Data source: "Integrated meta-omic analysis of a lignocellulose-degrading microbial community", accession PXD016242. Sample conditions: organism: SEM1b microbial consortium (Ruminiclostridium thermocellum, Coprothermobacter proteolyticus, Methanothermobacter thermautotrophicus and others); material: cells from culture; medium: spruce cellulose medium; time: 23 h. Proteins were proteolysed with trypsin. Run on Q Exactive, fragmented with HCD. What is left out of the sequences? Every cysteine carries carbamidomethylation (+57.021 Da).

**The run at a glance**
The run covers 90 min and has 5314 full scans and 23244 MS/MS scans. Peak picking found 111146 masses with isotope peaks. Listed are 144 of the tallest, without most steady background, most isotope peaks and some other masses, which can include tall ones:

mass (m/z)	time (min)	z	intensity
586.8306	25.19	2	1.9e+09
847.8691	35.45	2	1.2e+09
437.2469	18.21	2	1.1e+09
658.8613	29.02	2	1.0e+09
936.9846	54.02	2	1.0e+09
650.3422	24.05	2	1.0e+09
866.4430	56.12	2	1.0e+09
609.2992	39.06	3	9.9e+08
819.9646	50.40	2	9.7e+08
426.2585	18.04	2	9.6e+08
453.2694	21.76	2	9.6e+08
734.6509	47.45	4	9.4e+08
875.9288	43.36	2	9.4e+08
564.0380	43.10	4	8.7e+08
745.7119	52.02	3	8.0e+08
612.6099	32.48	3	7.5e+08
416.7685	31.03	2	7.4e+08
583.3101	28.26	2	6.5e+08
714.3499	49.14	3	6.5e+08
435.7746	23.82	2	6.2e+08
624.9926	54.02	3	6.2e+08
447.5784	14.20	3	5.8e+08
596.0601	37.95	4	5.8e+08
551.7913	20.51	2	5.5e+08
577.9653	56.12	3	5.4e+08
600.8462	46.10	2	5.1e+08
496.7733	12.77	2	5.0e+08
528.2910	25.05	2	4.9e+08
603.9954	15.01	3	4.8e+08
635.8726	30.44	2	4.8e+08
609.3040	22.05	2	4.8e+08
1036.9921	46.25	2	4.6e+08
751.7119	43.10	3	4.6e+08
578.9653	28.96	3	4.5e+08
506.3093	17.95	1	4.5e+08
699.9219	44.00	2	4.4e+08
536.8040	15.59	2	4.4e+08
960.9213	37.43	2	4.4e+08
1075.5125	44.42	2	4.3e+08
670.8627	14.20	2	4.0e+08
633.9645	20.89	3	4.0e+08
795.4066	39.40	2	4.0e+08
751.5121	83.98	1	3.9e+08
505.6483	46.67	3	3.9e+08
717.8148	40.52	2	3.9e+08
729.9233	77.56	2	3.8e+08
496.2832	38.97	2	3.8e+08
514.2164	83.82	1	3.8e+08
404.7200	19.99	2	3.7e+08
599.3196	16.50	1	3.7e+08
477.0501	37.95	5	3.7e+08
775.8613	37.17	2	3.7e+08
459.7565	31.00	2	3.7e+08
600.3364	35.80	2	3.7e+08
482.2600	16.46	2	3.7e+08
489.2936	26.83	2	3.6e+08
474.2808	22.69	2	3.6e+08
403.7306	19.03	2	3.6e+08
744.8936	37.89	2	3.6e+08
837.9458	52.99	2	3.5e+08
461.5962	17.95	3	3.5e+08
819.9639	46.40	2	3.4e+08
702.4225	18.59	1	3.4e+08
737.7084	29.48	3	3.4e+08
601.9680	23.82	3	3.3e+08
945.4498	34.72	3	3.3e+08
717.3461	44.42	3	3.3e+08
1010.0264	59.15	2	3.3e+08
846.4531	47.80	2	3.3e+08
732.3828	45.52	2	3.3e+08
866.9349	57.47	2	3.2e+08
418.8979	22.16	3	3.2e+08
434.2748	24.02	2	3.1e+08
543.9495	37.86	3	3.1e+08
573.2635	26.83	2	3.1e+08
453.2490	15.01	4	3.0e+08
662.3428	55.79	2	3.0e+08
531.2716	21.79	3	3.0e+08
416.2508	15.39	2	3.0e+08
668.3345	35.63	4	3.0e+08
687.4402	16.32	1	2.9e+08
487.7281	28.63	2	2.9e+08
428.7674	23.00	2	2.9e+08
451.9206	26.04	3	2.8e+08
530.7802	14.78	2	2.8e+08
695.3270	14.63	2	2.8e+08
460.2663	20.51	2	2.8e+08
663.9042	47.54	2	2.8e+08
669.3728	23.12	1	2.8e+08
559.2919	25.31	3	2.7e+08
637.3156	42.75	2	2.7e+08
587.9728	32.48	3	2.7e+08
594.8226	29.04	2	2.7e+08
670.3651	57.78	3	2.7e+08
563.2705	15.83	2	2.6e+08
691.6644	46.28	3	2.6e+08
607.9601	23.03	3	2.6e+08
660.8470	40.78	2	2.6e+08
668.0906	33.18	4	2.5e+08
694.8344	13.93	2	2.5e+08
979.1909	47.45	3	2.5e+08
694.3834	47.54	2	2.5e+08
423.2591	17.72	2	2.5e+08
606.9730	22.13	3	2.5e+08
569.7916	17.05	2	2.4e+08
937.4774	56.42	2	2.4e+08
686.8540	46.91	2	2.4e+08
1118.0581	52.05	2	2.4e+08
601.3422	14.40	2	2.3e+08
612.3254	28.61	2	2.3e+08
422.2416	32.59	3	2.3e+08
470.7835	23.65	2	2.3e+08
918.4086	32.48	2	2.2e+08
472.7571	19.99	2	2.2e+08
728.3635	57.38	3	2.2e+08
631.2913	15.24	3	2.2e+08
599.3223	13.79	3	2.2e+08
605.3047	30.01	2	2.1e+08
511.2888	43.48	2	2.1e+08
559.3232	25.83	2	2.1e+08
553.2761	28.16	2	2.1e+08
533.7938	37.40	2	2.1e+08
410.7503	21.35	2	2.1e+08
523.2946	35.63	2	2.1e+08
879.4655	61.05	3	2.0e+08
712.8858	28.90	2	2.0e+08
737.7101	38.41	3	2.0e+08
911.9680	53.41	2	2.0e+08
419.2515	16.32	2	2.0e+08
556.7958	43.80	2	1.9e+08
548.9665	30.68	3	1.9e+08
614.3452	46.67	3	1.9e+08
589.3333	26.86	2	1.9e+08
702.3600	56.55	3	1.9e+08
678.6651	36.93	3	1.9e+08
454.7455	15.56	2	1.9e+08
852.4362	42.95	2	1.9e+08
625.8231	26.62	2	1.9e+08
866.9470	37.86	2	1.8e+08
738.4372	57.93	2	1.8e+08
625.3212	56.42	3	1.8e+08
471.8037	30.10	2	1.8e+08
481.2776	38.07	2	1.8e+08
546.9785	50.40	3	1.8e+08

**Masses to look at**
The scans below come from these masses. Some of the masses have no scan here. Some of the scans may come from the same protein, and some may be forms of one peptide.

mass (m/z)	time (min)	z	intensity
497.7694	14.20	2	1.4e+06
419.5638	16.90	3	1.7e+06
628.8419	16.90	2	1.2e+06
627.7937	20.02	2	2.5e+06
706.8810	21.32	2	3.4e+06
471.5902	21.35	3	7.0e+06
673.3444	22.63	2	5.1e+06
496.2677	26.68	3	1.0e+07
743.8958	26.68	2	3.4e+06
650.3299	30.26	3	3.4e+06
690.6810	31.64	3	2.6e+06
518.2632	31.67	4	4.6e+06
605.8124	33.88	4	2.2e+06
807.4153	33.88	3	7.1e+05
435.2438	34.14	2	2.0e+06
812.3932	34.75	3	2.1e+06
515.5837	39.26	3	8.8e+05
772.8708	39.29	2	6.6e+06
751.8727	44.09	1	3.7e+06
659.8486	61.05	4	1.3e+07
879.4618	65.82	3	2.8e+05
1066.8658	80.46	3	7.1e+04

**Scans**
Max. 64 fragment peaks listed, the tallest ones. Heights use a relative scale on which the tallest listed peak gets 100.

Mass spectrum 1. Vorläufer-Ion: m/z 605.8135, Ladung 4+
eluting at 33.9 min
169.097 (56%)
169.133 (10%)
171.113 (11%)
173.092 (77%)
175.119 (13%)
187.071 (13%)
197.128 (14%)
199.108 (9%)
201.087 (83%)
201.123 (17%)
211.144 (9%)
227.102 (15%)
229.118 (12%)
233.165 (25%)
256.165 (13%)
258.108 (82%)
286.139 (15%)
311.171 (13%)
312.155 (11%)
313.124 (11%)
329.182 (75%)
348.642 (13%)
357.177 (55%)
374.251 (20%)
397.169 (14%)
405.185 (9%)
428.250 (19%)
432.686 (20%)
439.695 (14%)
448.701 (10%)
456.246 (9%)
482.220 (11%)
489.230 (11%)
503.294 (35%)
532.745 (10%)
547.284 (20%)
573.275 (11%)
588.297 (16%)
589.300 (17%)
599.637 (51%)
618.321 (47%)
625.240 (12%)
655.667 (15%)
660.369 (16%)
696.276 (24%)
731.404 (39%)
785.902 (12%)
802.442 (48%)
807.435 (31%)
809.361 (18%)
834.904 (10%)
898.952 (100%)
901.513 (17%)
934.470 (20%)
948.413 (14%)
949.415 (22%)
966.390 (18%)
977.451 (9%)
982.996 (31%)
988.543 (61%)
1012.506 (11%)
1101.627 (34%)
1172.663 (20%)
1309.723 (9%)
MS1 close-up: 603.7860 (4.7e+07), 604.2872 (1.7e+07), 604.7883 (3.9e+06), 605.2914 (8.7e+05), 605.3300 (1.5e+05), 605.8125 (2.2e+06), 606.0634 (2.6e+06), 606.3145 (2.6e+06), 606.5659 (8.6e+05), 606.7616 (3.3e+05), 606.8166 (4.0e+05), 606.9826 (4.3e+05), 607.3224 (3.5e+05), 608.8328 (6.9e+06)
Annotated peaks:
m/z 898.952: y(16)^2
m/z 201.087: b(2)
m/z 258.108: b(3)
m/z 173.092: a(2)
m/z 329.182: a(4)
m/z 988.543: y(9)
m/z 169.097: int(PA)
m/z 357.177: b(4)
m/z 599.637: y(16)^3
m/z 802.442: y(7)
m/z 618.321: y(5)
m/z 731.404: y(6)
m/z 503.294: y(4)
m/z 1101.627: y(10)
m/z 982.996: y(18)^2
m/z 696.276: int(PETCHA)
m/z 374.251: y(3)
m/z 934.470: y(17)^2
m/z 1172.663: y(11)
m/z 428.250: a(5)
m/z 901.513: y(8)
m/z 201.123: int(IS)
m/z 655.667: y(18)^3
m/z 286.139: int(EGV)
m/z 227.102: int(PE)
m/z 197.128: int(VP)
m/z 187.071: int(EG)
m/z 256.165: int(GVV)
m/z 785.902: y(14)^2
m/z 625.240: int(PETCH)
m/z 229.118: int(ID)
m/z 171.113: int(VA)
m/z 482.220: int(CHAI)
m/z 169.133: int(VP-28)
m/z 199.108: int(PE-28)
m/z 1309.723: y(12)
m/z 456.246: b(5)
Shortlist:
* AEGVVPAPETCHAISVAIDEARK (99%)
From: Tryptophan synthase beta chain 2 (trpB2, O27520, Methanothermobacter thermautotrophicus)

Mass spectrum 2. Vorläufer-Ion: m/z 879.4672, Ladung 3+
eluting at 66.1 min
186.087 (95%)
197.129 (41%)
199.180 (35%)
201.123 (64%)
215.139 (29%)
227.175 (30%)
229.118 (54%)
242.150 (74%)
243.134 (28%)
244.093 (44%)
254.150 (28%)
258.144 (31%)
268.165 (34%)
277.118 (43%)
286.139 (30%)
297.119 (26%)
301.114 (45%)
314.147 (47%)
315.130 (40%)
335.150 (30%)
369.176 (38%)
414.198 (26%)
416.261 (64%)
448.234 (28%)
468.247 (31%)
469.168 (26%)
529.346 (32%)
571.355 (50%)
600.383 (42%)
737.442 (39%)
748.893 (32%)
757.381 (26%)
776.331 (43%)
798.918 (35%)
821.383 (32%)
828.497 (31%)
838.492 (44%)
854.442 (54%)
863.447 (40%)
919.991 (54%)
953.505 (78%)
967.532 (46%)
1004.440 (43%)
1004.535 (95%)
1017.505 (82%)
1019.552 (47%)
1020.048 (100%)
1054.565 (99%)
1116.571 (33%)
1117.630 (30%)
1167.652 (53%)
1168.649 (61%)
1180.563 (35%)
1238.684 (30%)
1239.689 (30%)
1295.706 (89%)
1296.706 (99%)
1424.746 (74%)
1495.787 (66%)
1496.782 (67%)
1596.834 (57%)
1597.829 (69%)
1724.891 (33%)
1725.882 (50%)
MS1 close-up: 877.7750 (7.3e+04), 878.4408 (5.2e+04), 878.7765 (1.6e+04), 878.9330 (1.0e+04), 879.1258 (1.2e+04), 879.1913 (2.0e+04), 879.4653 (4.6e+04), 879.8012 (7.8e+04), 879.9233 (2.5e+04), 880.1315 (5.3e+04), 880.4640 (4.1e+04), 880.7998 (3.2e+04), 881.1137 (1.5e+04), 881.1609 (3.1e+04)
Annotated peaks:
m/z 1020.048: y(19)^2+i
m/z 1054.565: y(9)
m/z 1296.706: y(12)+i
m/z 186.087: b(2)
m/z 1295.706: y(12)
m/z 242.150: int(GAL)
m/z 1424.746: y(13)
m/z 1597.829: y(15)+i
m/z 1496.782: y(14)+i
m/z 1495.787: y(14)
m/z 416.261: y(3)
m/z 1168.649: y(10)+i
m/z 1596.834: y(15)
m/z 854.442: y(16)-17^2
m/z 1167.652: y(10)
m/z 1725.882: y(16)+i
m/z 314.147: b(3)
m/z 1019.552: y(19)^2
m/z 301.114: int(QDG)
m/z 838.492: y(7)
m/z 600.383: y(5)
m/z 315.130: int(AQD)
m/z 737.442: y(6)
m/z 798.918: y(15)^2
m/z 1724.891: y(16)
m/z 529.346: y(4)
m/z 258.144: int(GIS)
m/z 1239.689: y(11)+i
m/z 1238.684: y(11)
m/z 286.139: int(DGI)
m/z 414.198: int(QDGI)
m/z 469.168: b(5)-17
m/z 297.119: b(3)-17
Shortlist:
* NAQDGISLIQTAEGALTDTHAILQR (75%)

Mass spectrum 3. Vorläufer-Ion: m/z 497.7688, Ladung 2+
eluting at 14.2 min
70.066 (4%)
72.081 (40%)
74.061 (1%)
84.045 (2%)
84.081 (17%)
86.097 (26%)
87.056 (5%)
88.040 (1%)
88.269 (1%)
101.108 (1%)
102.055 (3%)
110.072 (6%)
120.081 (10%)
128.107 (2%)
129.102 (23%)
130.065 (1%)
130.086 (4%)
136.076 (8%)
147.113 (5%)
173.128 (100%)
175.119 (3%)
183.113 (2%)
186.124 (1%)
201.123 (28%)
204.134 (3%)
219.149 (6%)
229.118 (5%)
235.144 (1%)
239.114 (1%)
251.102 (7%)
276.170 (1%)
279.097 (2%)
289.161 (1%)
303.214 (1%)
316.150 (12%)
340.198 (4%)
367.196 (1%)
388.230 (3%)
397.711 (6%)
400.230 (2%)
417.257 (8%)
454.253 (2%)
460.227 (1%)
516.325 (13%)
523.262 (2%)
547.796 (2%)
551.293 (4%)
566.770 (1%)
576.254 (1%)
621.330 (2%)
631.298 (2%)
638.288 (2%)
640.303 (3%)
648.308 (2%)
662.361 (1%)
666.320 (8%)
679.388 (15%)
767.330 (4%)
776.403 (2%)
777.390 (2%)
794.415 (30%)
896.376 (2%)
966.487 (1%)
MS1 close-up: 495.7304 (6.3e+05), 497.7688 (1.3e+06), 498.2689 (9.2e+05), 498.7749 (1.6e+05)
Annotated peaks:
m/z 173.128: a(2)
m/z 72.081: imm(V)
m/z 794.415: y(6)
m/z 201.123: b(2)
m/z 86.097: imm(L/I)
m/z 129.102: y(1)-18
m/z 84.081: imm(K-17)
m/z 679.388: y(5)
m/z 516.325: y(4)
m/z 316.150: b(3)
m/z 136.076: imm(Y)
m/z 417.257: y(3)
m/z 251.102: int(DY-28)
m/z 397.711: y(6)^2
m/z 229.118: int(LD)
m/z 147.113: y(1)
m/z 87.056: imm(N)
m/z 340.198: y(5)^2
m/z 130.086: y(1)-17
m/z 279.097: int(DY)
m/z 777.390: y(6)-17
m/z 183.113: b(2)-18
m/z 454.253: y(7)^2
m/z 400.230: y(3)-17
m/z 776.403: y(6)-18
m/z 101.108: imm(K)
m/z 303.214: y(2)
m/z 88.040: imm(D)
m/z 662.361: y(5)-17
Shortlist:
* SLDYVNRK (99%)
From: Glucose-6-phosphate isomerase (pgiB, L7VN52, Thermoclostridium stercorarium)

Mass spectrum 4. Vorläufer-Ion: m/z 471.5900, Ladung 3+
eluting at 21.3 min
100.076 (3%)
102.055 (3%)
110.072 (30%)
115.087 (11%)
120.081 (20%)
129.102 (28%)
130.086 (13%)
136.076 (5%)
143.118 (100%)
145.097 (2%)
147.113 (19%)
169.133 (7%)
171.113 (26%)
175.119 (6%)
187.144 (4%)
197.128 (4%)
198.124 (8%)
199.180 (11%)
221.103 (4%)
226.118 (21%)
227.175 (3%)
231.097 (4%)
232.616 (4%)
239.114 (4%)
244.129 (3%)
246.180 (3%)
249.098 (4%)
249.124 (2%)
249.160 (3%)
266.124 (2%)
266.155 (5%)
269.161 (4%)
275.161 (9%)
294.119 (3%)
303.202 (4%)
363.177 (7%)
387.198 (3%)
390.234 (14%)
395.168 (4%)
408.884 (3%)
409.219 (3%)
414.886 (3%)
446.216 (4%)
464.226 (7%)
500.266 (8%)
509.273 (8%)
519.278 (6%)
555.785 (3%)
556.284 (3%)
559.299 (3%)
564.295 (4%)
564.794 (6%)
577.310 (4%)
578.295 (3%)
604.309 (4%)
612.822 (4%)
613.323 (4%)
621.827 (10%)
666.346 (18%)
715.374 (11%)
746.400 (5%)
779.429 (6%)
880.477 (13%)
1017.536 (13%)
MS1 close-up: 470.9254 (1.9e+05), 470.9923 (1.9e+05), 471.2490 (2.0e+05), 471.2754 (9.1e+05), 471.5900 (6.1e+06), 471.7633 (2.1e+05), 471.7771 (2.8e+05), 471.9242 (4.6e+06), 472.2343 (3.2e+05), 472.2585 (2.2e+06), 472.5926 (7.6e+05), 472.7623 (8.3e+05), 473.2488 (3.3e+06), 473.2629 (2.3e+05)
Annotated peaks:
m/z 143.118: a(2)
m/z 110.072: imm(H)
m/z 129.102: y(1)-18
m/z 171.113: b(2)
m/z 226.118: int(PQ)
m/z 120.081: imm(F)
m/z 147.113: y(1)
m/z 666.346: y(6)
m/z 390.234: y(4)
m/z 1017.536: y(9)
m/z 130.086: y(1)-17
m/z 880.477: y(8)
m/z 621.827: y(11)^2
m/z 500.266: y(9)-18^2
m/z 198.124: int(PQ-28)
m/z 509.273: y(9)^2
m/z 464.226: int(PQHT)
m/z 363.177: int(PQH)
m/z 169.133: int(VP-28)
m/z 519.278: y(5)
m/z 779.429: y(7)
m/z 239.114: int(HT)
m/z 613.323: y(11)-18^2+i
m/z 221.103: int(HT-18)
m/z 197.128: int(VP)
m/z 564.295: y(10)-18^2
m/z 612.822: y(11)-18^2
m/z 303.202: y(3)
m/z 577.310: int(PQHTI)
m/z 246.180: y(2)
m/z 414.886: y(11)^3
m/z 556.284: b(10)^2+i
m/z 555.785: b(10)^2
m/z 102.055: imm(E)
m/z 244.129: int(SGV)
m/z 266.124: int(QH)
Shortlist:
* AVPQHTIFESGVK (99%)
From: Tryptophan synthase beta chain 2 (trpB2, O27520, Methanothermobacter thermautotrophicus)

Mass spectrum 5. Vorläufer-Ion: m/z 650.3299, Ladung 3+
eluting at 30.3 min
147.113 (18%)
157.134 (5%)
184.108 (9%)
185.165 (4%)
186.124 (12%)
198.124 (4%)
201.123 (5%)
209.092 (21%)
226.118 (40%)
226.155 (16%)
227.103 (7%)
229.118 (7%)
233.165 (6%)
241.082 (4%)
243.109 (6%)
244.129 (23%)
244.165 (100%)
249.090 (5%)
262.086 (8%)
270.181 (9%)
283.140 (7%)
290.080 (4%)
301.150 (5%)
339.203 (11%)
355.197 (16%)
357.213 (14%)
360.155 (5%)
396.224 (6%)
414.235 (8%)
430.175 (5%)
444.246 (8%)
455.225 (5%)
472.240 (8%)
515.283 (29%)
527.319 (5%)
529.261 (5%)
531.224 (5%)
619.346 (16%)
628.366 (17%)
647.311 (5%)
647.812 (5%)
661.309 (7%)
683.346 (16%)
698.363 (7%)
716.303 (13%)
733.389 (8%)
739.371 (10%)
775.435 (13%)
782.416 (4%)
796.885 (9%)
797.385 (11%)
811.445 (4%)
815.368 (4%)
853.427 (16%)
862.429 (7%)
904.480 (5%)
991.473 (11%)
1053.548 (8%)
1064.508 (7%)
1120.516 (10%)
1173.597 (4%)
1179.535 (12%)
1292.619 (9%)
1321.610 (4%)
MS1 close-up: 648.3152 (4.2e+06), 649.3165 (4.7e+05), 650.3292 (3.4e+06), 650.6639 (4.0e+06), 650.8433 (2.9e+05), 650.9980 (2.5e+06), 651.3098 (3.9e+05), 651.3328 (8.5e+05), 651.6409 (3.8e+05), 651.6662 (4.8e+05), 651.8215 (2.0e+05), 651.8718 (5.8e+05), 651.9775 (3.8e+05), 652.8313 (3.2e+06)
Annotated peaks:
m/z 244.165: y(2)
m/z 226.118: b(2)-18
m/z 515.283: y(5)
m/z 244.129: b(2)
m/z 147.113: y(1)
m/z 628.366: y(6)
m/z 226.155: y(2)-18
m/z 355.197: y(3)-18
m/z 853.427: y(15)^2
m/z 357.213: b(3)
m/z 775.435: y(7)
m/z 186.124: int(GK)
m/z 1179.535: y(10)
m/z 797.385: y(14)^2+i
m/z 339.203: b(3)-18
m/z 739.371: y(13)^2
m/z 796.885: y(14)^2
m/z 1292.619: y(11)
m/z 444.246: y(4)
m/z 262.086: int(CE-28)
m/z 472.240: b(4)
m/z 414.235: int(KLDG)
m/z 229.118: int(LD)
m/z 1064.508: y(9)
m/z 661.309: b(11)^2
m/z 227.103: b(2)-17
m/z 904.480: y(8)
m/z 301.150: int(DGK)
m/z 201.123: int(LD-28)
m/z 529.261: b(5)
m/z 1321.610: b(11)
m/z 290.080: int(CE)
Shortlist:
* DKLDGKLDCEFIAAEPK (99%)
From: Tryptophan synthase beta chain 2 (trpB2, O27520, Methanothermobacter thermautotrophicus)

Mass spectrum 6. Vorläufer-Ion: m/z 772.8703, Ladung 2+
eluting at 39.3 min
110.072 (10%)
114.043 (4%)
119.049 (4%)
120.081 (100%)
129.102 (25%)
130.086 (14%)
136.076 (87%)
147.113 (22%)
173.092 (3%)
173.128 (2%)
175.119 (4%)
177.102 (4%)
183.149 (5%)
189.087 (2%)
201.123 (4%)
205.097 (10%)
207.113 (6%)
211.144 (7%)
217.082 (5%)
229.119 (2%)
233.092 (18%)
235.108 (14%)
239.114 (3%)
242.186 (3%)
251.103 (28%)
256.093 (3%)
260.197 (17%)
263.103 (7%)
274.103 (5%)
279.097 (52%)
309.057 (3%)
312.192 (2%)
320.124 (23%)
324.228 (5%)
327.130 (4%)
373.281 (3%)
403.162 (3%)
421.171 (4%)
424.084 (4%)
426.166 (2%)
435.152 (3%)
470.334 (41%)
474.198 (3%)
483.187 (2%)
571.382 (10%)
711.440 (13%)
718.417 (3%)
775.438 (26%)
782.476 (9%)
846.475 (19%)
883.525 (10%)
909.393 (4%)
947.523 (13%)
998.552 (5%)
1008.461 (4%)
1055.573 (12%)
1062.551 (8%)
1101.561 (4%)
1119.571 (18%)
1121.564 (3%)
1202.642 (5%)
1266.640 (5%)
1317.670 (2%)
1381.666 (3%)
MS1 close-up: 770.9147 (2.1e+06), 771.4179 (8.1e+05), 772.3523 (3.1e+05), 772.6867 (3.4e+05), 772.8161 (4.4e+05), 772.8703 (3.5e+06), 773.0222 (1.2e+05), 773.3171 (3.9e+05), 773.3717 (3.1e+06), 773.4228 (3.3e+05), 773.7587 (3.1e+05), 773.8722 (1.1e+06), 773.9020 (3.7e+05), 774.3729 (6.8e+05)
Annotated peaks:
m/z 120.081: imm(F)
m/z 136.076: imm(Y)
m/z 279.097: b(2)
m/z 470.334: y(4)
m/z 251.103: a(2)
m/z 775.438: y(7)
m/z 129.102: y(1)-18
m/z 320.124: int(DFG)
m/z 147.113: y(1)
m/z 846.475: y(8)
m/z 1119.571: y(11)
m/z 260.197: y(2)
m/z 235.108: int(DF-28)
m/z 130.086: y(1)-17
m/z 947.523: y(9)
m/z 711.440: y(7)-64
m/z 1055.573: y(11)-64
m/z 883.525: y(9)-64
m/z 571.382: y(5)
m/z 205.097: int(FG)
m/z 782.476: y(8)-64
m/z 1062.551: y(10)
m/z 211.144: int(PL)
m/z 263.103: int(DF)
m/z 183.149: int(PL-28)
m/z 1266.640: y(12)
m/z 998.552: y(10)-64
m/z 274.103: int(GDT)
m/z 217.082: int(DT)
m/z 324.228: int(PLL)
m/z 1202.642: y(12)-64
m/z 177.102: int(FG-28)
m/z 421.171: int(FGDT)
m/z 1101.561: y(11)-18
m/z 403.162: int(GM(ox)TP)
m/z 718.417: y(6)
m/z 256.093: int(GDT-18)
m/z 242.186: y(2)-18
m/z 435.152: int(DFGD)
m/z 1381.666: y(13)
m/z 173.092: int(TA)
m/z 373.281: y(3)
m/z 483.187: b(4)
m/z 426.166: b(3)
m/z 312.192: int(TPL)
m/z 1317.670: y(13)-64
m/z 189.087: int(DT-28)
Shortlist:
* YDFGDTAGM(ox)TPLLK (99%)
From: Tryptophan synthase beta chain 2 (trpB2, O27520, Methanothermobacter thermautotrophicus)

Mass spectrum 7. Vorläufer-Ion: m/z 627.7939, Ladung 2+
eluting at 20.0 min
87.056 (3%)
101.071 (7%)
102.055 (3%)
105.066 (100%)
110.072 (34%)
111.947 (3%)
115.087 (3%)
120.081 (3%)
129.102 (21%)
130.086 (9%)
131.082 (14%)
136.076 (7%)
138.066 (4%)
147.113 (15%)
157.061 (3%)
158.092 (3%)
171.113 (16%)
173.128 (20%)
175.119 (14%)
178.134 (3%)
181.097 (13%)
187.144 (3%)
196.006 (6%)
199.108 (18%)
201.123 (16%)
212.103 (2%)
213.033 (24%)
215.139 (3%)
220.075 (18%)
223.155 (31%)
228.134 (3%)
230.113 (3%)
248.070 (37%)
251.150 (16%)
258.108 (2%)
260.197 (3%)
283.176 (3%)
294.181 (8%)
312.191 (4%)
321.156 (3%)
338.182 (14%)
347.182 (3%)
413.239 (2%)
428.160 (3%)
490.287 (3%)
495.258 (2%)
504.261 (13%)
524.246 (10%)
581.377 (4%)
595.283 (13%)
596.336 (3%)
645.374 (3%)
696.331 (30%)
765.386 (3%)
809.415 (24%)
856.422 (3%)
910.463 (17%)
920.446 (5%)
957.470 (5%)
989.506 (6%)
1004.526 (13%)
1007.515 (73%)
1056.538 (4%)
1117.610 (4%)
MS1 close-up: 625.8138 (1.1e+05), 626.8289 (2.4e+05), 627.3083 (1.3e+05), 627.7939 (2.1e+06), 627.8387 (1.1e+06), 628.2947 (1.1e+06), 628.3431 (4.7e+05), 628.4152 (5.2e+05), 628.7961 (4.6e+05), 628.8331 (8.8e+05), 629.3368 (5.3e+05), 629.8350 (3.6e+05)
Annotated peaks:
m/z 1007.515: y(9)
m/z 248.070: b(2)
m/z 696.331: y(6)
m/z 809.415: y(7)
m/z 220.075: a(2)
m/z 910.463: y(8)
m/z 338.182: y(2)
m/z 175.119: y(1)
m/z 504.261: y(9)^2
m/z 595.283: y(5)
m/z 524.246: y(4)
m/z 294.181: int(PTL-18)
m/z 136.076: imm(Y)
m/z 989.506: y(9)-18
m/z 312.191: int(PTL)
m/z 321.156: y(2)-17
m/z 102.055: imm(E)
m/z 230.113: int(TAG)
m/z 428.160: b(4)-18
m/z 158.092: y(1)-17
m/z 495.258: y(9)-18^2
m/z 258.108: int(AGE)
m/z 212.103: int(TAG-18)
m/z 413.239: int(PTLT)
Shortlist:
* SCPTLTAGEYR (99%)
From: Tryptophan synthase beta chain 2 (trpB2, O27520, Methanothermobacter thermautotrophicus)

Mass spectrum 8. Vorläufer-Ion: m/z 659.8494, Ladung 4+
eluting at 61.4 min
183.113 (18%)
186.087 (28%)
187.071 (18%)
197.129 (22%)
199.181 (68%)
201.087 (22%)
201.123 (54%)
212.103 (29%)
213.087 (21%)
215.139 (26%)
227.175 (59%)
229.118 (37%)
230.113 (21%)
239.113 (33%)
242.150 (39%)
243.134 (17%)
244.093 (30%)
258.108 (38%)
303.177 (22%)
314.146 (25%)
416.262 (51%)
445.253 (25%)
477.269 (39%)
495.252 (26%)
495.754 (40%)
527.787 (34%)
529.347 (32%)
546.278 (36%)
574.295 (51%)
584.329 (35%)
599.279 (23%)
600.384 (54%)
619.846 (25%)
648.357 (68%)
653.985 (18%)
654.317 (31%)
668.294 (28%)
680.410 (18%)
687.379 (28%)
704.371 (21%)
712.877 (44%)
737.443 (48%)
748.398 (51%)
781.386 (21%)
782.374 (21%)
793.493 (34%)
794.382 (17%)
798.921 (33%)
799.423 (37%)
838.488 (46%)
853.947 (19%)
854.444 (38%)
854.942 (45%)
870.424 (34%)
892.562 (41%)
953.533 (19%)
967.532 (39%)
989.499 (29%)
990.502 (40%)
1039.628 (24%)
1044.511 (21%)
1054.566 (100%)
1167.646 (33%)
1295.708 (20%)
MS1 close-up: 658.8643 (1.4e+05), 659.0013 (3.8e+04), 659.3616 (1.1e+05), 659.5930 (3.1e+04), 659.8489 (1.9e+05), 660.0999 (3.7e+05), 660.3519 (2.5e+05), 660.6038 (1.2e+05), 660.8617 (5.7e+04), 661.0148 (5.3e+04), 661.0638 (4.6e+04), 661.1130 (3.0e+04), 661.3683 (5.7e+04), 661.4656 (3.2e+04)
Annotated peaks:
m/z 1054.566: y(9)
m/z 199.181: int(LI-28)
m/z 648.357: y(12)^2
m/z 227.175: int(LI)
m/z 600.384: y(5)
m/z 201.123: int(IS)
m/z 748.398: y(14)^2
m/z 416.262: y(3)
m/z 737.443: y(6)
m/z 838.488: y(7)
m/z 854.942: y(16)-17^2+i
m/z 712.877: y(13)^2
m/z 242.150: int(IQ)
m/z 258.108: int(AEG)
m/z 854.444: y(16)-17^2
m/z 799.423: y(15)^2+i
m/z 584.329: y(10)^2
m/z 527.787: y(9)^2
m/z 1167.646: y(10)
m/z 239.113: int(TH)
m/z 798.921: y(15)^2
m/z 529.347: y(4)
m/z 244.093: int(QD)
m/z 212.103: int(QT-18)
m/z 186.087: b(2)
m/z 668.294: b(7)-18
m/z 215.139: int(LT)
m/z 619.846: y(11)^2
m/z 314.146: b(3)
m/z 599.279: b(6)
m/z 201.087: int(AE)
m/z 197.129: int(LT-18)
m/z 303.177: y(2)
m/z 781.386: b(8)-18
m/z 230.113: int(QT)
m/z 782.374: b(8)-17
m/z 704.371: y(13)-17^2
m/z 1295.708: y(12)
m/z 853.947: y(16)-18^2
m/z 187.071: int(EG)
m/z 183.113: int(IS-18)
Shortlist:
* NAQDGISLIQTAEGALTDTHAILQR (75%)

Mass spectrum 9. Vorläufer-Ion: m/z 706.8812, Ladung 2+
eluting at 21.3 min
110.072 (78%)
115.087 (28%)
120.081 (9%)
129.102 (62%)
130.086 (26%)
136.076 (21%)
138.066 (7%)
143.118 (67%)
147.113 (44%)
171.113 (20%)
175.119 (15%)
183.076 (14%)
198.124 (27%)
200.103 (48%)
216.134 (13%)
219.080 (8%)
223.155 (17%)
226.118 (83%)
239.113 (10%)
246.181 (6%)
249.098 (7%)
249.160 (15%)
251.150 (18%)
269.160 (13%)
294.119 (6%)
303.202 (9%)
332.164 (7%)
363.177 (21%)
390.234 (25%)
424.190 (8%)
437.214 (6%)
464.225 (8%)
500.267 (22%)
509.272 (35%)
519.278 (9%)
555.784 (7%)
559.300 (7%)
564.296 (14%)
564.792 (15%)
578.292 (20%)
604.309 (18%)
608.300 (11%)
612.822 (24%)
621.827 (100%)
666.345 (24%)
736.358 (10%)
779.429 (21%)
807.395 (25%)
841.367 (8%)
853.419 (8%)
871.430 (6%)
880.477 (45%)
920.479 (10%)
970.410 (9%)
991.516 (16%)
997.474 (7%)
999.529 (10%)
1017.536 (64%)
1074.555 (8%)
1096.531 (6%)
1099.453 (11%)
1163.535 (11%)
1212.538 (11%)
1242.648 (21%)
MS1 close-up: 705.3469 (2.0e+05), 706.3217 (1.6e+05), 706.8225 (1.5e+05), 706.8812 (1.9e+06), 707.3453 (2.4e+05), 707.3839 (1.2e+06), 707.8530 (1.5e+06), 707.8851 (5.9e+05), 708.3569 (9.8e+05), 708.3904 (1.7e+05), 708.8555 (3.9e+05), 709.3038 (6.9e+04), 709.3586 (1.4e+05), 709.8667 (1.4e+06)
Same neutral mass as scan 4, at another charge and at about the same time. Recurring here: scan 4's y(4), y(5), y(6), y(7), y(8), y(9), y(9)^2 and y(11)^2.
Annotated peaks:
m/z 621.827: y(11)^2
m/z 226.118: int(PQ)
m/z 110.072: imm(H)
m/z 143.118: a(2)
m/z 1017.536: y(9)
m/z 129.102: y(1)-18
m/z 880.477: y(8)
m/z 147.113: y(1)
m/z 509.272: y(9)^2
m/z 198.124: int(PQ-28)
m/z 130.086: y(1)-17
m/z 390.234: y(4)
m/z 612.822: y(11)-18^2
m/z 666.345: y(6)
m/z 500.267: y(9)-18^2
m/z 779.429: y(7)
m/z 1242.648: y(11)
m/z 363.177: int(PQH)
m/z 171.113: b(2)
m/z 564.792: y(10)-17^2
m/z 564.296: y(10)-18^2
m/z 239.113: int(HT)
m/z 999.529: y(9)-18
m/z 519.278: y(5)
m/z 303.202: y(3)
m/z 120.081: imm(F)
m/z 464.225: int(PQHT)
m/z 555.784: b(10)^2
m/z 246.181: y(2)
Shortlist:
* AVPQHTIFESGVK (99%)
From: Tryptophan synthase beta chain 2 (trpB2, O27520, Methanothermobacter thermautotrophicus)
Further peaks fit a co-eluting peptide: AQIEETTSDFDR/2 at m/z 706.32, with y(1) 175.119, b(2) 200.103, y(3) 437.214, y(7) 841.367, y(8) 970.410, y(9) 1099.453, y(10) 1212.538

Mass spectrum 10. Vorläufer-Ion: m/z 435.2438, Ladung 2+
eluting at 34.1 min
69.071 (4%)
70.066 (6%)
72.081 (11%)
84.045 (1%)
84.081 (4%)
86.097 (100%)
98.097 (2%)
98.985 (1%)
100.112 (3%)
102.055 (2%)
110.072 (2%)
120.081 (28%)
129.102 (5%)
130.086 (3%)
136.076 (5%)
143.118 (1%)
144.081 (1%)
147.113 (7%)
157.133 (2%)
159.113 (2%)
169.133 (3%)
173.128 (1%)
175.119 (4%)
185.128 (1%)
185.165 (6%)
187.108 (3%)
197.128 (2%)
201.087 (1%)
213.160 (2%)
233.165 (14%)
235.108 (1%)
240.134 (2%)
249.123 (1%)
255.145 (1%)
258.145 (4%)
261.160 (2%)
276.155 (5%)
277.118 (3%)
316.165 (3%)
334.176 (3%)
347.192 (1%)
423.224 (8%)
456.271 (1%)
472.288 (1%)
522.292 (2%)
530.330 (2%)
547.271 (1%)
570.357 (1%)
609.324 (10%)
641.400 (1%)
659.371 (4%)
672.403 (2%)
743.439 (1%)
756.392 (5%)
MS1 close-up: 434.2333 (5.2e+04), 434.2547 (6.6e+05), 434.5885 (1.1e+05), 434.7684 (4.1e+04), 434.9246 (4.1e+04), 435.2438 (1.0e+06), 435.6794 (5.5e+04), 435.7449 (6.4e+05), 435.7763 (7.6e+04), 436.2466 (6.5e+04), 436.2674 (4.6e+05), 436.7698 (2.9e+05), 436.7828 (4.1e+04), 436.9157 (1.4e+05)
Annotated peaks:
m/z 86.097: imm(L/I)
m/z 120.081: imm(F)
m/z 233.165: a(2)
m/z 72.081: imm(V)
m/z 609.324: y(5)
m/z 423.224: y(3)
m/z 147.113: y(1)
m/z 129.102: y(1)-18
m/z 276.155: y(2)
m/z 756.392: y(6)
m/z 84.081: imm(K-17)
m/z 258.145: y(2)-18
m/z 334.176: int(FSV)
m/z 130.086: y(1)-17
m/z 277.118: int(FE)
m/z 316.165: int(FSV-18)
m/z 187.108: int(SV)
m/z 261.160: b(2)
m/z 102.055: imm(E)
m/z 159.113: int(SV-28)
m/z 522.292: y(4)
m/z 84.045: imm(E-18)
m/z 249.123: int(FE-28)
m/z 235.108: int(FS)
Shortlist:
* IFSVFEK (99%)
From: Methyl-accepting chemotaxis sensory transducer (Cst_c02660, L7VH20, Thermoclostridium stercorarium)

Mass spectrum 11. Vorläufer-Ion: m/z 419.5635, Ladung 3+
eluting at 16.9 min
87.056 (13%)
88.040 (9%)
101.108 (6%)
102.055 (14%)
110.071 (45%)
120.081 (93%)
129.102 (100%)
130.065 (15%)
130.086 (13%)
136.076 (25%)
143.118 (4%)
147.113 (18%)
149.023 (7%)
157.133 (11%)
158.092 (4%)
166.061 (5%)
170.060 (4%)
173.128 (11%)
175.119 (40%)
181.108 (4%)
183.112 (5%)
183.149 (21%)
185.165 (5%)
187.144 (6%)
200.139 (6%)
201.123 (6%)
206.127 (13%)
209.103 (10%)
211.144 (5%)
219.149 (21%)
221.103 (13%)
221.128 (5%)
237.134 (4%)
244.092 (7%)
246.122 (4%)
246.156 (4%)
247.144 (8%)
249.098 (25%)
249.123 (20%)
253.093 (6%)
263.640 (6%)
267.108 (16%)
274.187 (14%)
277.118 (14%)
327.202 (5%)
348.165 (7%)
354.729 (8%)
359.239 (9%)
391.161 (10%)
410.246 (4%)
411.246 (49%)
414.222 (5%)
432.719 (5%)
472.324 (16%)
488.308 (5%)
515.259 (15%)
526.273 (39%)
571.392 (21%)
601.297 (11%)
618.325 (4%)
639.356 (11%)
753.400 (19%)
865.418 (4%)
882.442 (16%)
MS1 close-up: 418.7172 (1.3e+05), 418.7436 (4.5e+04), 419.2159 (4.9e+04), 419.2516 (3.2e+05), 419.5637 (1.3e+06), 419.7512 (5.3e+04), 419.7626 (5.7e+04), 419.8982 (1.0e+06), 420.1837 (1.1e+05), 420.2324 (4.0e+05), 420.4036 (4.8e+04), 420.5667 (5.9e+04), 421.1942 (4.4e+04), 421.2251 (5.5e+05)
Annotated peaks:
m/z 120.081: imm(F)
m/z 411.246: y(3)
m/z 110.071: imm(H)
m/z 175.119: y(1)
m/z 526.273: y(4)
m/z 753.400: y(6)
m/z 274.187: y(2)
m/z 87.056: imm(N)
m/z 206.127: y(3)^2
m/z 601.297: b(5)-17
m/z 639.356: y(5)
m/z 88.040: imm(D)
m/z 263.640: y(4)^2
m/z 101.108: a(1)
m/z 618.325: b(5)
m/z 158.092: y(1)-17
Shortlist:
* KIFDNIDHVR (99%)
From: Cysteine desulfurase IscS (iscS, A0A1H2SK07, Tepidimicrobium xylanilyticum)

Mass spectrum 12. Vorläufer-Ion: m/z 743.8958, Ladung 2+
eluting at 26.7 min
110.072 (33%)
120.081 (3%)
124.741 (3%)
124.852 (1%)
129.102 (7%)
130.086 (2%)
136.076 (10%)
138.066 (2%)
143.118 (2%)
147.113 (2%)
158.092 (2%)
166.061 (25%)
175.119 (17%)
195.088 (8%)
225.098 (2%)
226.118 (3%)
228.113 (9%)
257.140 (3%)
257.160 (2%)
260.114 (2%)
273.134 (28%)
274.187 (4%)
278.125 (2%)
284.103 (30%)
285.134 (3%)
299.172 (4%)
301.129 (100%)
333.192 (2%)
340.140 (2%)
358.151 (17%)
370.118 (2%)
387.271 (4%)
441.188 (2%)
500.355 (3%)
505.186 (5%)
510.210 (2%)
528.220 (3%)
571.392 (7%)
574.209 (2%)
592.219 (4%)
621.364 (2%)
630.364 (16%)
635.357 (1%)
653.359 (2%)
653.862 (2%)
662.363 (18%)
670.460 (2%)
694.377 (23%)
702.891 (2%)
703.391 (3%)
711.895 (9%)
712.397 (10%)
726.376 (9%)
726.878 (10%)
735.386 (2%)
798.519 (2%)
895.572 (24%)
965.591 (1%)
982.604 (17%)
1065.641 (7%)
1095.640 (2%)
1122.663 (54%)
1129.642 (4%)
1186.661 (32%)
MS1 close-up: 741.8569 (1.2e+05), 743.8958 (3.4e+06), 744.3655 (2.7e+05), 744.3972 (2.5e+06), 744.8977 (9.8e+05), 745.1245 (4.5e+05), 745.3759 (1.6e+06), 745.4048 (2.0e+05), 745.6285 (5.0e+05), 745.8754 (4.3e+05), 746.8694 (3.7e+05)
Annotated peaks:
m/z 301.129: b(2)
m/z 1122.663: y(11)-64
m/z 110.072: imm(H)
m/z 1186.661: y(11)
m/z 273.134: a(2)
m/z 895.572: y(8)
m/z 662.363: y(12)^2
m/z 175.119: y(1)
m/z 358.151: b(3)
m/z 982.604: y(9)
m/z 630.364: y(12)-64^2
m/z 712.397: parent-64^2+i
m/z 136.076: imm(Y)
m/z 711.895: parent-64^2
m/z 195.088: int(HG)
m/z 571.392: y(5)
m/z 1065.641: y(10)-64
m/z 505.186: b(4)
m/z 274.187: y(2)
m/z 387.271: y(3)
m/z 1129.642: y(10)
m/z 592.219: b(5)
m/z 299.172: int(QVA)
m/z 500.355: y(4)
m/z 528.220: b(5)-64
m/z 226.118: int(PQ)
m/z 670.460: y(6)
m/z 735.386: parent-17^2
m/z 441.188: b(4)-64
m/z 653.862: y(12)-18^2+i
m/z 574.209: b(5)-18
m/z 653.359: y(12)-18^2
m/z 340.140: b(3)-18
m/z 257.160: y(2)-17
m/z 158.092: y(1)-17
m/z 798.519: y(7)
Shortlist:
* YHGM(ox)SPQVALLVR (99%)
From: Tryptophan synthase beta chain 2 (trpB2, O27520, Methanothermobacter thermautotrophicus)

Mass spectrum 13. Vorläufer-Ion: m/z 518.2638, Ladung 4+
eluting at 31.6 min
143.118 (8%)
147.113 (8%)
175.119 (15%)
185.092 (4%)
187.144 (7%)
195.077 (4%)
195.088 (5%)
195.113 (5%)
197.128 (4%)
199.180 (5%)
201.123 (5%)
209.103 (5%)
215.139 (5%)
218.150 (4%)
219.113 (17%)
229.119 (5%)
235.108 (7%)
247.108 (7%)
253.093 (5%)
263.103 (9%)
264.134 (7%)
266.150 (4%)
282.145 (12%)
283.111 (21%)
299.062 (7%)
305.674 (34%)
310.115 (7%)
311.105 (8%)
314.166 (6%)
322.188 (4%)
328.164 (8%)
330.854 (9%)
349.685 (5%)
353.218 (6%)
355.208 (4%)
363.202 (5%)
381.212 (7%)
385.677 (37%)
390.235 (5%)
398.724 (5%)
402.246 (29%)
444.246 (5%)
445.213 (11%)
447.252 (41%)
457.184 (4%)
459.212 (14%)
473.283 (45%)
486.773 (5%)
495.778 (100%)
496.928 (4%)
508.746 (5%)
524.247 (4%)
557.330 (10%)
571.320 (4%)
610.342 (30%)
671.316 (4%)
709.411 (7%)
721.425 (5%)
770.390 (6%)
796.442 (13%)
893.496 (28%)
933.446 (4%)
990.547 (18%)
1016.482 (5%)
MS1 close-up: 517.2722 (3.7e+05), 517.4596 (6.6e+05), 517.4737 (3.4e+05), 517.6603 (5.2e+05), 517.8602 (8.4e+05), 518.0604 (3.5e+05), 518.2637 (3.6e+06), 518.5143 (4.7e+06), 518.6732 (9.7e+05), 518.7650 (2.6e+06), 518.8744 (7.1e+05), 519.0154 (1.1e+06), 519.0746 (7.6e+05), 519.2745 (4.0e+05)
Annotated peaks:
m/z 495.778: y(10)^2
m/z 473.283: y(5)
m/z 447.252: y(9)^2
m/z 305.674: y(6)^2
m/z 610.342: y(6)
m/z 402.246: y(4)
m/z 893.496: y(9)
m/z 283.111: a(2)
m/z 990.547: y(10)
m/z 175.119: y(1)
m/z 796.442: y(8)
m/z 282.145: int(PPS)
m/z 330.854: y(10)^3
m/z 263.103: int(DF)
m/z 311.105: b(2)
m/z 381.212: int(VPPS)
m/z 310.115: int(GHD)
m/z 709.411: y(7)
m/z 187.144: int(TL-28)
m/z 264.134: int(PPS-18)
m/z 235.108: int(DF-28)
m/z 247.108: b(2)-64
m/z 209.103: int(HA)
m/z 253.093: int(HD)
m/z 195.113: int(PP)
m/z 1016.482: b(9)-64
m/z 398.724: y(8)^2
m/z 195.088: int(GH)
m/z 486.773: y(10)-18^2
m/z 215.139: int(TL)
m/z 185.092: int(PS)
m/z 457.184: int(GHDF)
m/z 197.128: int(VP)
m/z 355.208: y(7)^2
m/z 266.150: y(8)^3
m/z 496.928: y(14)^3
Shortlist:
* M(ox)YTLGHDFVPPSVHAGGLR (99%)
From: Tryptophan synthase beta chain 2 (trpB2, O27520, Methanothermobacter thermautotrophicus)

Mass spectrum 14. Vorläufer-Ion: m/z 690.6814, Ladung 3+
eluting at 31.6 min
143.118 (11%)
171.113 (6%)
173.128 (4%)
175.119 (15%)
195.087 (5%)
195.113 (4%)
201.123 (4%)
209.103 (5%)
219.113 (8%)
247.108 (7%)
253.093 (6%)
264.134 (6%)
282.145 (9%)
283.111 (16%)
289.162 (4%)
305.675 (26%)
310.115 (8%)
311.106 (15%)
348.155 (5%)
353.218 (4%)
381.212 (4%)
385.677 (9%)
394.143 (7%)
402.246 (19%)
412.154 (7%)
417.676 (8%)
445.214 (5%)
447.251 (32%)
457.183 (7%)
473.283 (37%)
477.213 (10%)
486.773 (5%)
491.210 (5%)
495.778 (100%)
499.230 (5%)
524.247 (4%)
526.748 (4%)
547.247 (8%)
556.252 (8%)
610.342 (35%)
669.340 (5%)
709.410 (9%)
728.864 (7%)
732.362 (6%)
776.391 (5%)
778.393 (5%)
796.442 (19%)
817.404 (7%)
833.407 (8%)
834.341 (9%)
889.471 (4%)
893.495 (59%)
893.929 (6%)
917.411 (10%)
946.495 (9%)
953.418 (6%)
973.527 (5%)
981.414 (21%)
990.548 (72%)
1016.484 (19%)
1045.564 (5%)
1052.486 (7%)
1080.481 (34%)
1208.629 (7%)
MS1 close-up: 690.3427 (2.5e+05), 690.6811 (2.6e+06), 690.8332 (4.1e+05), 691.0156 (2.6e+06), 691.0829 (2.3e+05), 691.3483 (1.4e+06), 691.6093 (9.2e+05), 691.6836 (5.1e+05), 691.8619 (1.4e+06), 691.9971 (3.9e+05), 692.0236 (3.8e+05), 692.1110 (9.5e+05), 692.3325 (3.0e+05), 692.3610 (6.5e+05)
Same neutral mass as scan 13, in a different charge state and at about the same time. Shared peaks include that scan's y(6), y(6)^2, y(7), y(8), y(9), y(9)^2, y(10) and y(10)^2.
Annotated peaks:
m/z 495.778: y(10)^2
m/z 990.548: y(10)
m/z 893.495: y(9)
m/z 473.283: y(5)
m/z 610.342: y(6)
m/z 1080.481: b(9)
m/z 447.251: y(9)^2
m/z 305.675: y(6)^2
m/z 981.414: b(8)
m/z 796.442: y(8)
m/z 402.246: y(4)
m/z 1016.484: b(9)-64
m/z 283.111: a(2)
m/z 311.106: b(2)
m/z 175.119: y(1)
m/z 143.118: int(LG-28)
m/z 917.411: b(8)-64
m/z 834.341: b(7)
m/z 282.145: int(PPS)
m/z 709.410: y(7)
m/z 417.676: b(7)^2
m/z 310.115: int(GHD)
m/z 394.143: b(3)-18
m/z 247.108: b(2)-64
m/z 412.154: b(3)
m/z 1052.486: a(9)
m/z 457.183: int(GHDF)
m/z 953.418: a(8)
m/z 171.113: int(LG)
m/z 264.134: int(PPS-18)
m/z 253.093: int(HD)
m/z 499.230: int(HDFV)
m/z 973.527: y(10)-17
m/z 195.087: int(GH)
m/z 348.155: b(3)-64
m/z 209.103: int(HA)
m/z 486.773: y(10)-18^2
m/z 491.210: b(8)^2
m/z 195.113: int(PP)
m/z 381.212: int(VPPS)
Shortlist:
* M(ox)YTLGHDFVPPSVHAGGLR (99%)
From: Tryptophan synthase beta chain 2 (trpB2, O27520, Methanothermobacter thermautotrophicus)

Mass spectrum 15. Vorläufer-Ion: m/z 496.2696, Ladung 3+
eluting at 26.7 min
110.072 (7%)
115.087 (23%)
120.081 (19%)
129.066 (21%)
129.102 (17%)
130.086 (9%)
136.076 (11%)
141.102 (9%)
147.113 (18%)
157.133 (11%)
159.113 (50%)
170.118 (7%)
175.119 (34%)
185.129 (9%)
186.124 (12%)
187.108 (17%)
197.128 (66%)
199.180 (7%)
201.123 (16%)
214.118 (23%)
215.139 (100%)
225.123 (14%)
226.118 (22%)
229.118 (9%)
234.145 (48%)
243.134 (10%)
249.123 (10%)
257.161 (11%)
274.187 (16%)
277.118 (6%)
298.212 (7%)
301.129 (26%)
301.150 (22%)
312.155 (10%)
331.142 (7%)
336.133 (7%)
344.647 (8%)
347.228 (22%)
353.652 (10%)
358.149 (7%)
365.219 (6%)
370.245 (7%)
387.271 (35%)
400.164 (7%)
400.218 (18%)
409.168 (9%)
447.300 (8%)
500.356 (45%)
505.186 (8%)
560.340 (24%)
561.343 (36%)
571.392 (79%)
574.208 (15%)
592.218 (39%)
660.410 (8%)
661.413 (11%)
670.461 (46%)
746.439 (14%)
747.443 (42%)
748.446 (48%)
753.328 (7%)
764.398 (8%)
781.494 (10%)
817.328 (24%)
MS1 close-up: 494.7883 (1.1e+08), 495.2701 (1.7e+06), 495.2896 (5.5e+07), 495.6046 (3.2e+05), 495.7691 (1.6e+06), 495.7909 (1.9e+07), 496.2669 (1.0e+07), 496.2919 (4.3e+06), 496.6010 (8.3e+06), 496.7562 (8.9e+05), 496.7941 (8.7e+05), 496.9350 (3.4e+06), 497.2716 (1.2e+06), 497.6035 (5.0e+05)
The same neutral mass as scan 12, at another charge and at about the same time. The peaks in common include that scan's b(4), b(5), y(1), y(2), y(3), y(4), y(5) and y(6).
Annotated peaks:
m/z 571.392: y(5)
m/z 670.461: y(6)
m/z 500.356: y(4)
m/z 592.218: b(5)
m/z 387.271: y(3)
m/z 175.119: y(1)
m/z 301.129: b(2)
m/z 817.328: b(7)
m/z 274.187: y(2)
m/z 574.208: b(5)-18
m/z 136.076: imm(Y)
m/z 257.161: y(2)-17
m/z 781.494: y(7)-17
m/z 409.168: b(7)^2
m/z 505.186: b(4)
m/z 110.072: imm(H)
m/z 753.328: b(7)-64
m/z 358.149: b(3)
m/z 370.245: y(3)-17
m/z 298.212: int(ALL)
m/z 336.133: b(6)-18^2
m/z 400.164: b(7)-18^2
Shortlist:
* YHGM(ox)SPQVALLVR (99%)
From: Tryptophan synthase beta chain 2 (trpB2, O27520, Methanothermobacter thermautotrophicus)

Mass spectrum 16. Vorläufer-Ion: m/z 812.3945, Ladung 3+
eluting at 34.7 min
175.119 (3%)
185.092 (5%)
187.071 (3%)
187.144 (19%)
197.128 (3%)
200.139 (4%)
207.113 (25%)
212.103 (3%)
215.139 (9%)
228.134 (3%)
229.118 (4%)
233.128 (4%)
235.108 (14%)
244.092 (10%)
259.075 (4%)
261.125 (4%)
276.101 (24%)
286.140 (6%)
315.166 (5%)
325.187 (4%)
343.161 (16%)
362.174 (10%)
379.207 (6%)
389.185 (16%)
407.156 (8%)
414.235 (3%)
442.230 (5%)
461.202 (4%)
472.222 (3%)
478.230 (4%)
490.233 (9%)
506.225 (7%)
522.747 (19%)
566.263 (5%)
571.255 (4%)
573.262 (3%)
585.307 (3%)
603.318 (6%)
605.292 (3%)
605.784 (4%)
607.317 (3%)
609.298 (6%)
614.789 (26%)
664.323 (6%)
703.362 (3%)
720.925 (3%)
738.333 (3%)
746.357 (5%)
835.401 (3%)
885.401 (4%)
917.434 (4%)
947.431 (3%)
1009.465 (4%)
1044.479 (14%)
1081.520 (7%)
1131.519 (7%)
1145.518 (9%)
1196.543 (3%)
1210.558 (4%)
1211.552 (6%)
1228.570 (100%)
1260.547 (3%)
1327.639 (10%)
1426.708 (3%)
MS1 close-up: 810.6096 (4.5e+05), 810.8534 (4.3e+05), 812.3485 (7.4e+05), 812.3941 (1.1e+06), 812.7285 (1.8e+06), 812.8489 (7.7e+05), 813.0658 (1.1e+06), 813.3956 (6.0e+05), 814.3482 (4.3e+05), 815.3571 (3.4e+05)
Annotated peaks:
m/z 1228.570: y(11)
m/z 614.789: y(11)^2
m/z 276.101: int(M(ox)Q)
m/z 522.747: y(9)^2
m/z 187.144: a(2)
m/z 389.185: int(IM(ox)Q)
m/z 343.161: int(GGEV)
m/z 1044.479: y(9)
m/z 244.092: int(GGE)
m/z 362.174: b(3)
m/z 1327.639: y(12)
m/z 215.139: b(2)
m/z 490.233: b(4)
m/z 407.156: int(YGGE)
m/z 1131.519: y(10)
m/z 379.207: y(3)
m/z 1211.552: y(11)-17
m/z 286.140: int(GEV)
m/z 609.298: y(5)
m/z 603.318: b(5)
m/z 664.323: y(12)^2
m/z 566.263: y(10)^2
m/z 185.092: int(PS)
m/z 746.357: y(6)
m/z 229.118: int(EV)
m/z 1210.558: y(11)-18
m/z 1009.465: b(9)
m/z 605.784: y(11)-18^2
m/z 261.125: int(IM(ox))
m/z 175.119: y(1)
m/z 472.222: b(4)-18
m/z 1426.708: y(13)
m/z 585.307: b(5)-18
m/z 187.071: int(GE)
m/z 835.401: y(16)^2
m/z 197.128: b(2)-18
m/z 947.431: y(8)
Shortlist:
* TIM(ox)QLYGGEVVPSPSNHTEFGR (99%)
From: Tryptophan synthase beta chain 2 (trpB2, O27520, Methanothermobacter thermautotrophicus)

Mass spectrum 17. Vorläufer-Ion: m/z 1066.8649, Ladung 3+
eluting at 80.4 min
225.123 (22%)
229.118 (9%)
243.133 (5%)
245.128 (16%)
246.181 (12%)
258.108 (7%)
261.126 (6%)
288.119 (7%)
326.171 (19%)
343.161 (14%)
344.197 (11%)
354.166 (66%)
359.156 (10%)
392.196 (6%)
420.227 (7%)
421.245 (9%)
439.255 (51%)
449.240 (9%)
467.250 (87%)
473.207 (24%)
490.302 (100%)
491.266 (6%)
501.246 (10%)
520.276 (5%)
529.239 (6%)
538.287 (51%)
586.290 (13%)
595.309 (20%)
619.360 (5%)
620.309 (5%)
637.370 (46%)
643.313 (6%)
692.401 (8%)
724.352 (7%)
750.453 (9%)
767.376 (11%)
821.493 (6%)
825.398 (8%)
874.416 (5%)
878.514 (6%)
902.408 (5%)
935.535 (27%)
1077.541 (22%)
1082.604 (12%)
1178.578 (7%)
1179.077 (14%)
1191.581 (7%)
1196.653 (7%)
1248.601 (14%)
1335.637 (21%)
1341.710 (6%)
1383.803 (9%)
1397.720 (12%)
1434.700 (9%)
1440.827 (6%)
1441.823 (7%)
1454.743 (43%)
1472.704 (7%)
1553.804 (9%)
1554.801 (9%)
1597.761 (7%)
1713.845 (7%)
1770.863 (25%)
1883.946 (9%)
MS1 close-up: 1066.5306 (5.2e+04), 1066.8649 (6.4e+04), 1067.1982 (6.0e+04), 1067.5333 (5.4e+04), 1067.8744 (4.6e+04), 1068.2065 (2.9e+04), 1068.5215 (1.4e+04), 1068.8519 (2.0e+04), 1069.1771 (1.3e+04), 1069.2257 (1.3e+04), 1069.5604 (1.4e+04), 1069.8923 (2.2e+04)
Annotated peaks:
m/z 490.302: y(4)
m/z 467.250: b(4)-18
m/z 354.166: b(3)-18
m/z 538.287: b(5)-18
m/z 637.370: y(5)
m/z 1454.743: y(15)
m/z 935.535: y(9)
m/z 1770.863: y(18)
m/z 473.207: int(PDIM(ox))
m/z 225.123: b(2)-18
m/z 595.309: b(6)-18
m/z 326.171: int(PDI)
m/z 245.128: int(FP)
m/z 1179.077: y(23)^2+i
m/z 586.290: int(PDIM(ox)I)
m/z 1397.720: y(14)
m/z 246.181: y(2)
m/z 1082.604: y(10)
m/z 344.197: int(PFV)
m/z 359.156: int(AGET)
m/z 1554.801: y(16)+i
m/z 750.453: y(6)
m/z 1553.804: y(16)
m/z 1883.946: y(19)
m/z 229.118: int(DI)
m/z 825.398: b(8)-18
m/z 1713.845: y(17)
m/z 1178.578: y(23)^2
m/z 288.119: int(GET)
m/z 724.352: b(7)-18
m/z 1196.653: y(11)
m/z 258.108: int(AGE)
m/z 878.514: y(8)
m/z 821.493: y(7)
m/z 491.266: int(FPFV)
m/z 392.196: int(FPF)
m/z 261.126: int(IM(ox))
m/z 643.313: int(PDIM(ox)IG)
m/z 243.133: b(2)
Shortlist:
* Q(deam)LEIAGETPDIM(ox)IGCVGGGSNFGGAIFPFVK (65%)
* QLEIAGETPDIM(ox)IGCVGGGSNFGGAIFPFVK picked at isotope +1 (20%)
From: Tryptophan synthase beta chain 2 (trpB2, O27520, Methanothermobacter thermautotrophicus)

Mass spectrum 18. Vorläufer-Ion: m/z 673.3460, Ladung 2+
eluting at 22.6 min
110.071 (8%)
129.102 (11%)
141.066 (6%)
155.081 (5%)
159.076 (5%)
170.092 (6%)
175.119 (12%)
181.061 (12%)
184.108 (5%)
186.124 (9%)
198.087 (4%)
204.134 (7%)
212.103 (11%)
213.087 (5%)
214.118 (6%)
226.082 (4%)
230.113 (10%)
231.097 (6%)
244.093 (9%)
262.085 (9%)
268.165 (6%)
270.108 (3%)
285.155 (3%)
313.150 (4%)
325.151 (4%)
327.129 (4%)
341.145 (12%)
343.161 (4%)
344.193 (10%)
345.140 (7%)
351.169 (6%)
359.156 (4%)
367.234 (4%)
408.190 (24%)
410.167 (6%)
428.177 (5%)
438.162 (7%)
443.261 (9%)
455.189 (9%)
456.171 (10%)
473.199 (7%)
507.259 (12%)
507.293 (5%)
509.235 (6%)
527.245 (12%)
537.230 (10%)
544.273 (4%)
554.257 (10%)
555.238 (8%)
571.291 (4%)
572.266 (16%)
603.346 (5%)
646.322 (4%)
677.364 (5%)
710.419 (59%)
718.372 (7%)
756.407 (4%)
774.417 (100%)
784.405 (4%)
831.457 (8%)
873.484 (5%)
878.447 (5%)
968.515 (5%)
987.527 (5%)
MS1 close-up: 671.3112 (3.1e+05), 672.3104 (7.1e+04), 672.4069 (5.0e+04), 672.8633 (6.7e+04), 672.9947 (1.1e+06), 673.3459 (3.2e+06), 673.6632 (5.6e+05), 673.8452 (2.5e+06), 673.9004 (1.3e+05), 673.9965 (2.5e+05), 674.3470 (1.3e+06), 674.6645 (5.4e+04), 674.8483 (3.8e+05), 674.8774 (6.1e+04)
Annotated peaks:
m/z 774.417: y(8)
m/z 710.419: y(8)-64
m/z 408.190: y(4)
m/z 572.266: b(6)
m/z 507.259: y(5)
m/z 341.145: b(4)-18
m/z 212.103: b(3)-18
m/z 129.102: y(1)-18
m/z 456.171: b(5)-17
m/z 230.113: b(3)
m/z 344.193: y(4)-64
m/z 554.257: b(6)-18
m/z 455.189: b(5)-18
m/z 244.093: int(EN)
m/z 262.085: int(GM(ox)G)
m/z 186.124: y(2)-18
m/z 443.261: y(5)-64
m/z 555.238: b(6)-17
m/z 473.199: b(5)
m/z 204.134: y(2)
m/z 345.140: int(TEN)
m/z 351.169: y(3)
m/z 268.165: int(PGI)
m/z 141.066: int(GT-18)
m/z 214.118: int(NV)
m/z 231.097: int(TE)
m/z 213.087: int(TE-18)
m/z 677.364: y(7)
m/z 873.484: y(9)
m/z 159.076: int(GT)
m/z 155.081: int(PG)
m/z 987.527: y(10)
m/z 367.234: int(VPGI)
m/z 544.273: a(6)
m/z 226.082: int(EN-18)
m/z 359.156: b(4)
m/z 343.161: int(ENV)
m/z 327.129: int(TEN-18)
m/z 325.151: int(ENV-18)
m/z 571.291: int(PGIVGM(ox))
Shortlist:
* AGTENVPGIVGM(ox)GK (99%)
From: Cysteine desulfurase IscS (iscS, A0A1H2SK07, Tepidimicrobium xylanilyticum)

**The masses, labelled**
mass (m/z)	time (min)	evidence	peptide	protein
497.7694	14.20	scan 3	SLDYVNRK	pgiB
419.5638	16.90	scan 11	KIFDNIDHVR	iscS
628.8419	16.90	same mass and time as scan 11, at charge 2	KIFDNIDHVR	iscS
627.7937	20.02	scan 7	SCPTLTAGEYR	trpB2
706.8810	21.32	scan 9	AVPQHTIFESGVK	trpB2
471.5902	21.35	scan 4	AVPQHTIFESGVK	trpB2
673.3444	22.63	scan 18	AGTENVPGIVGM(ox)GK	iscS
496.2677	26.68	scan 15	YHGM(ox)SPQVALLVR	trpB2
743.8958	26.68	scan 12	YHGM(ox)SPQVALLVR	trpB2
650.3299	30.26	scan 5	DKLDGKLDCEFIAAEPK	trpB2
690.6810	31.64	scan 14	M(ox)YTLGHDFVPPSVHAGGLR	trpB2
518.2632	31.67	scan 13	M(ox)YTLGHDFVPPSVHAGGLR	trpB2
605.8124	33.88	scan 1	AEGVVPAPETCHAISVAIDEARK	trpB2
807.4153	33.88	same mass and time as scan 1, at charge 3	AEGVVPAPETCHAISVAIDEARK	trpB2
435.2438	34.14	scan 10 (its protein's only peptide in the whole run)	IFSVFEK	Methyl-accepting chemotaxis sensory transducer (L7VH20) (rests on one peptide)
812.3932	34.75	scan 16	TIM(ox)QLYGGEVVPSPSNHTEFGR	trpB2
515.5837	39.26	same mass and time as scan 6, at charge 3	YDFGDTAGM(ox)TPLLK	trpB2
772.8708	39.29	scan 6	YDFGDTAGM(ox)TPLLK	trpB2
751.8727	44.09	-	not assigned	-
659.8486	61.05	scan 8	NAQDGISLIQTAEGALTDTHAILQR (uncertain)	-
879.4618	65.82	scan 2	NAQDGISLIQTAEGALTDTHAILQR (uncertain)	-
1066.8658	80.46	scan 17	Q(deam)LEIAGETPDIM(ox)IGCVGGGSNFGGAIFPFVK (uncertain)	trpB2

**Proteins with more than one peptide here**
- Scans 1, 4, 5, 6, 7, 9, 12, 13, 14, 15, 16 and 17: 9 peptides of Tryptophan synthase beta chain 2 (trpB2, O27520, Methanothermobacter thermautotrophicus). These scans cover residues 170-191, 246-350, 358-370 and 374-396 of its 429 residues.
- Scans 11 and 18: 2 peptides of Cysteine desulfurase IscS (iscS, A0A1H2SK07, Tepidimicrobium xylanilyticum). These scans cover residues 236-249 and 275-284 of its 392 residues.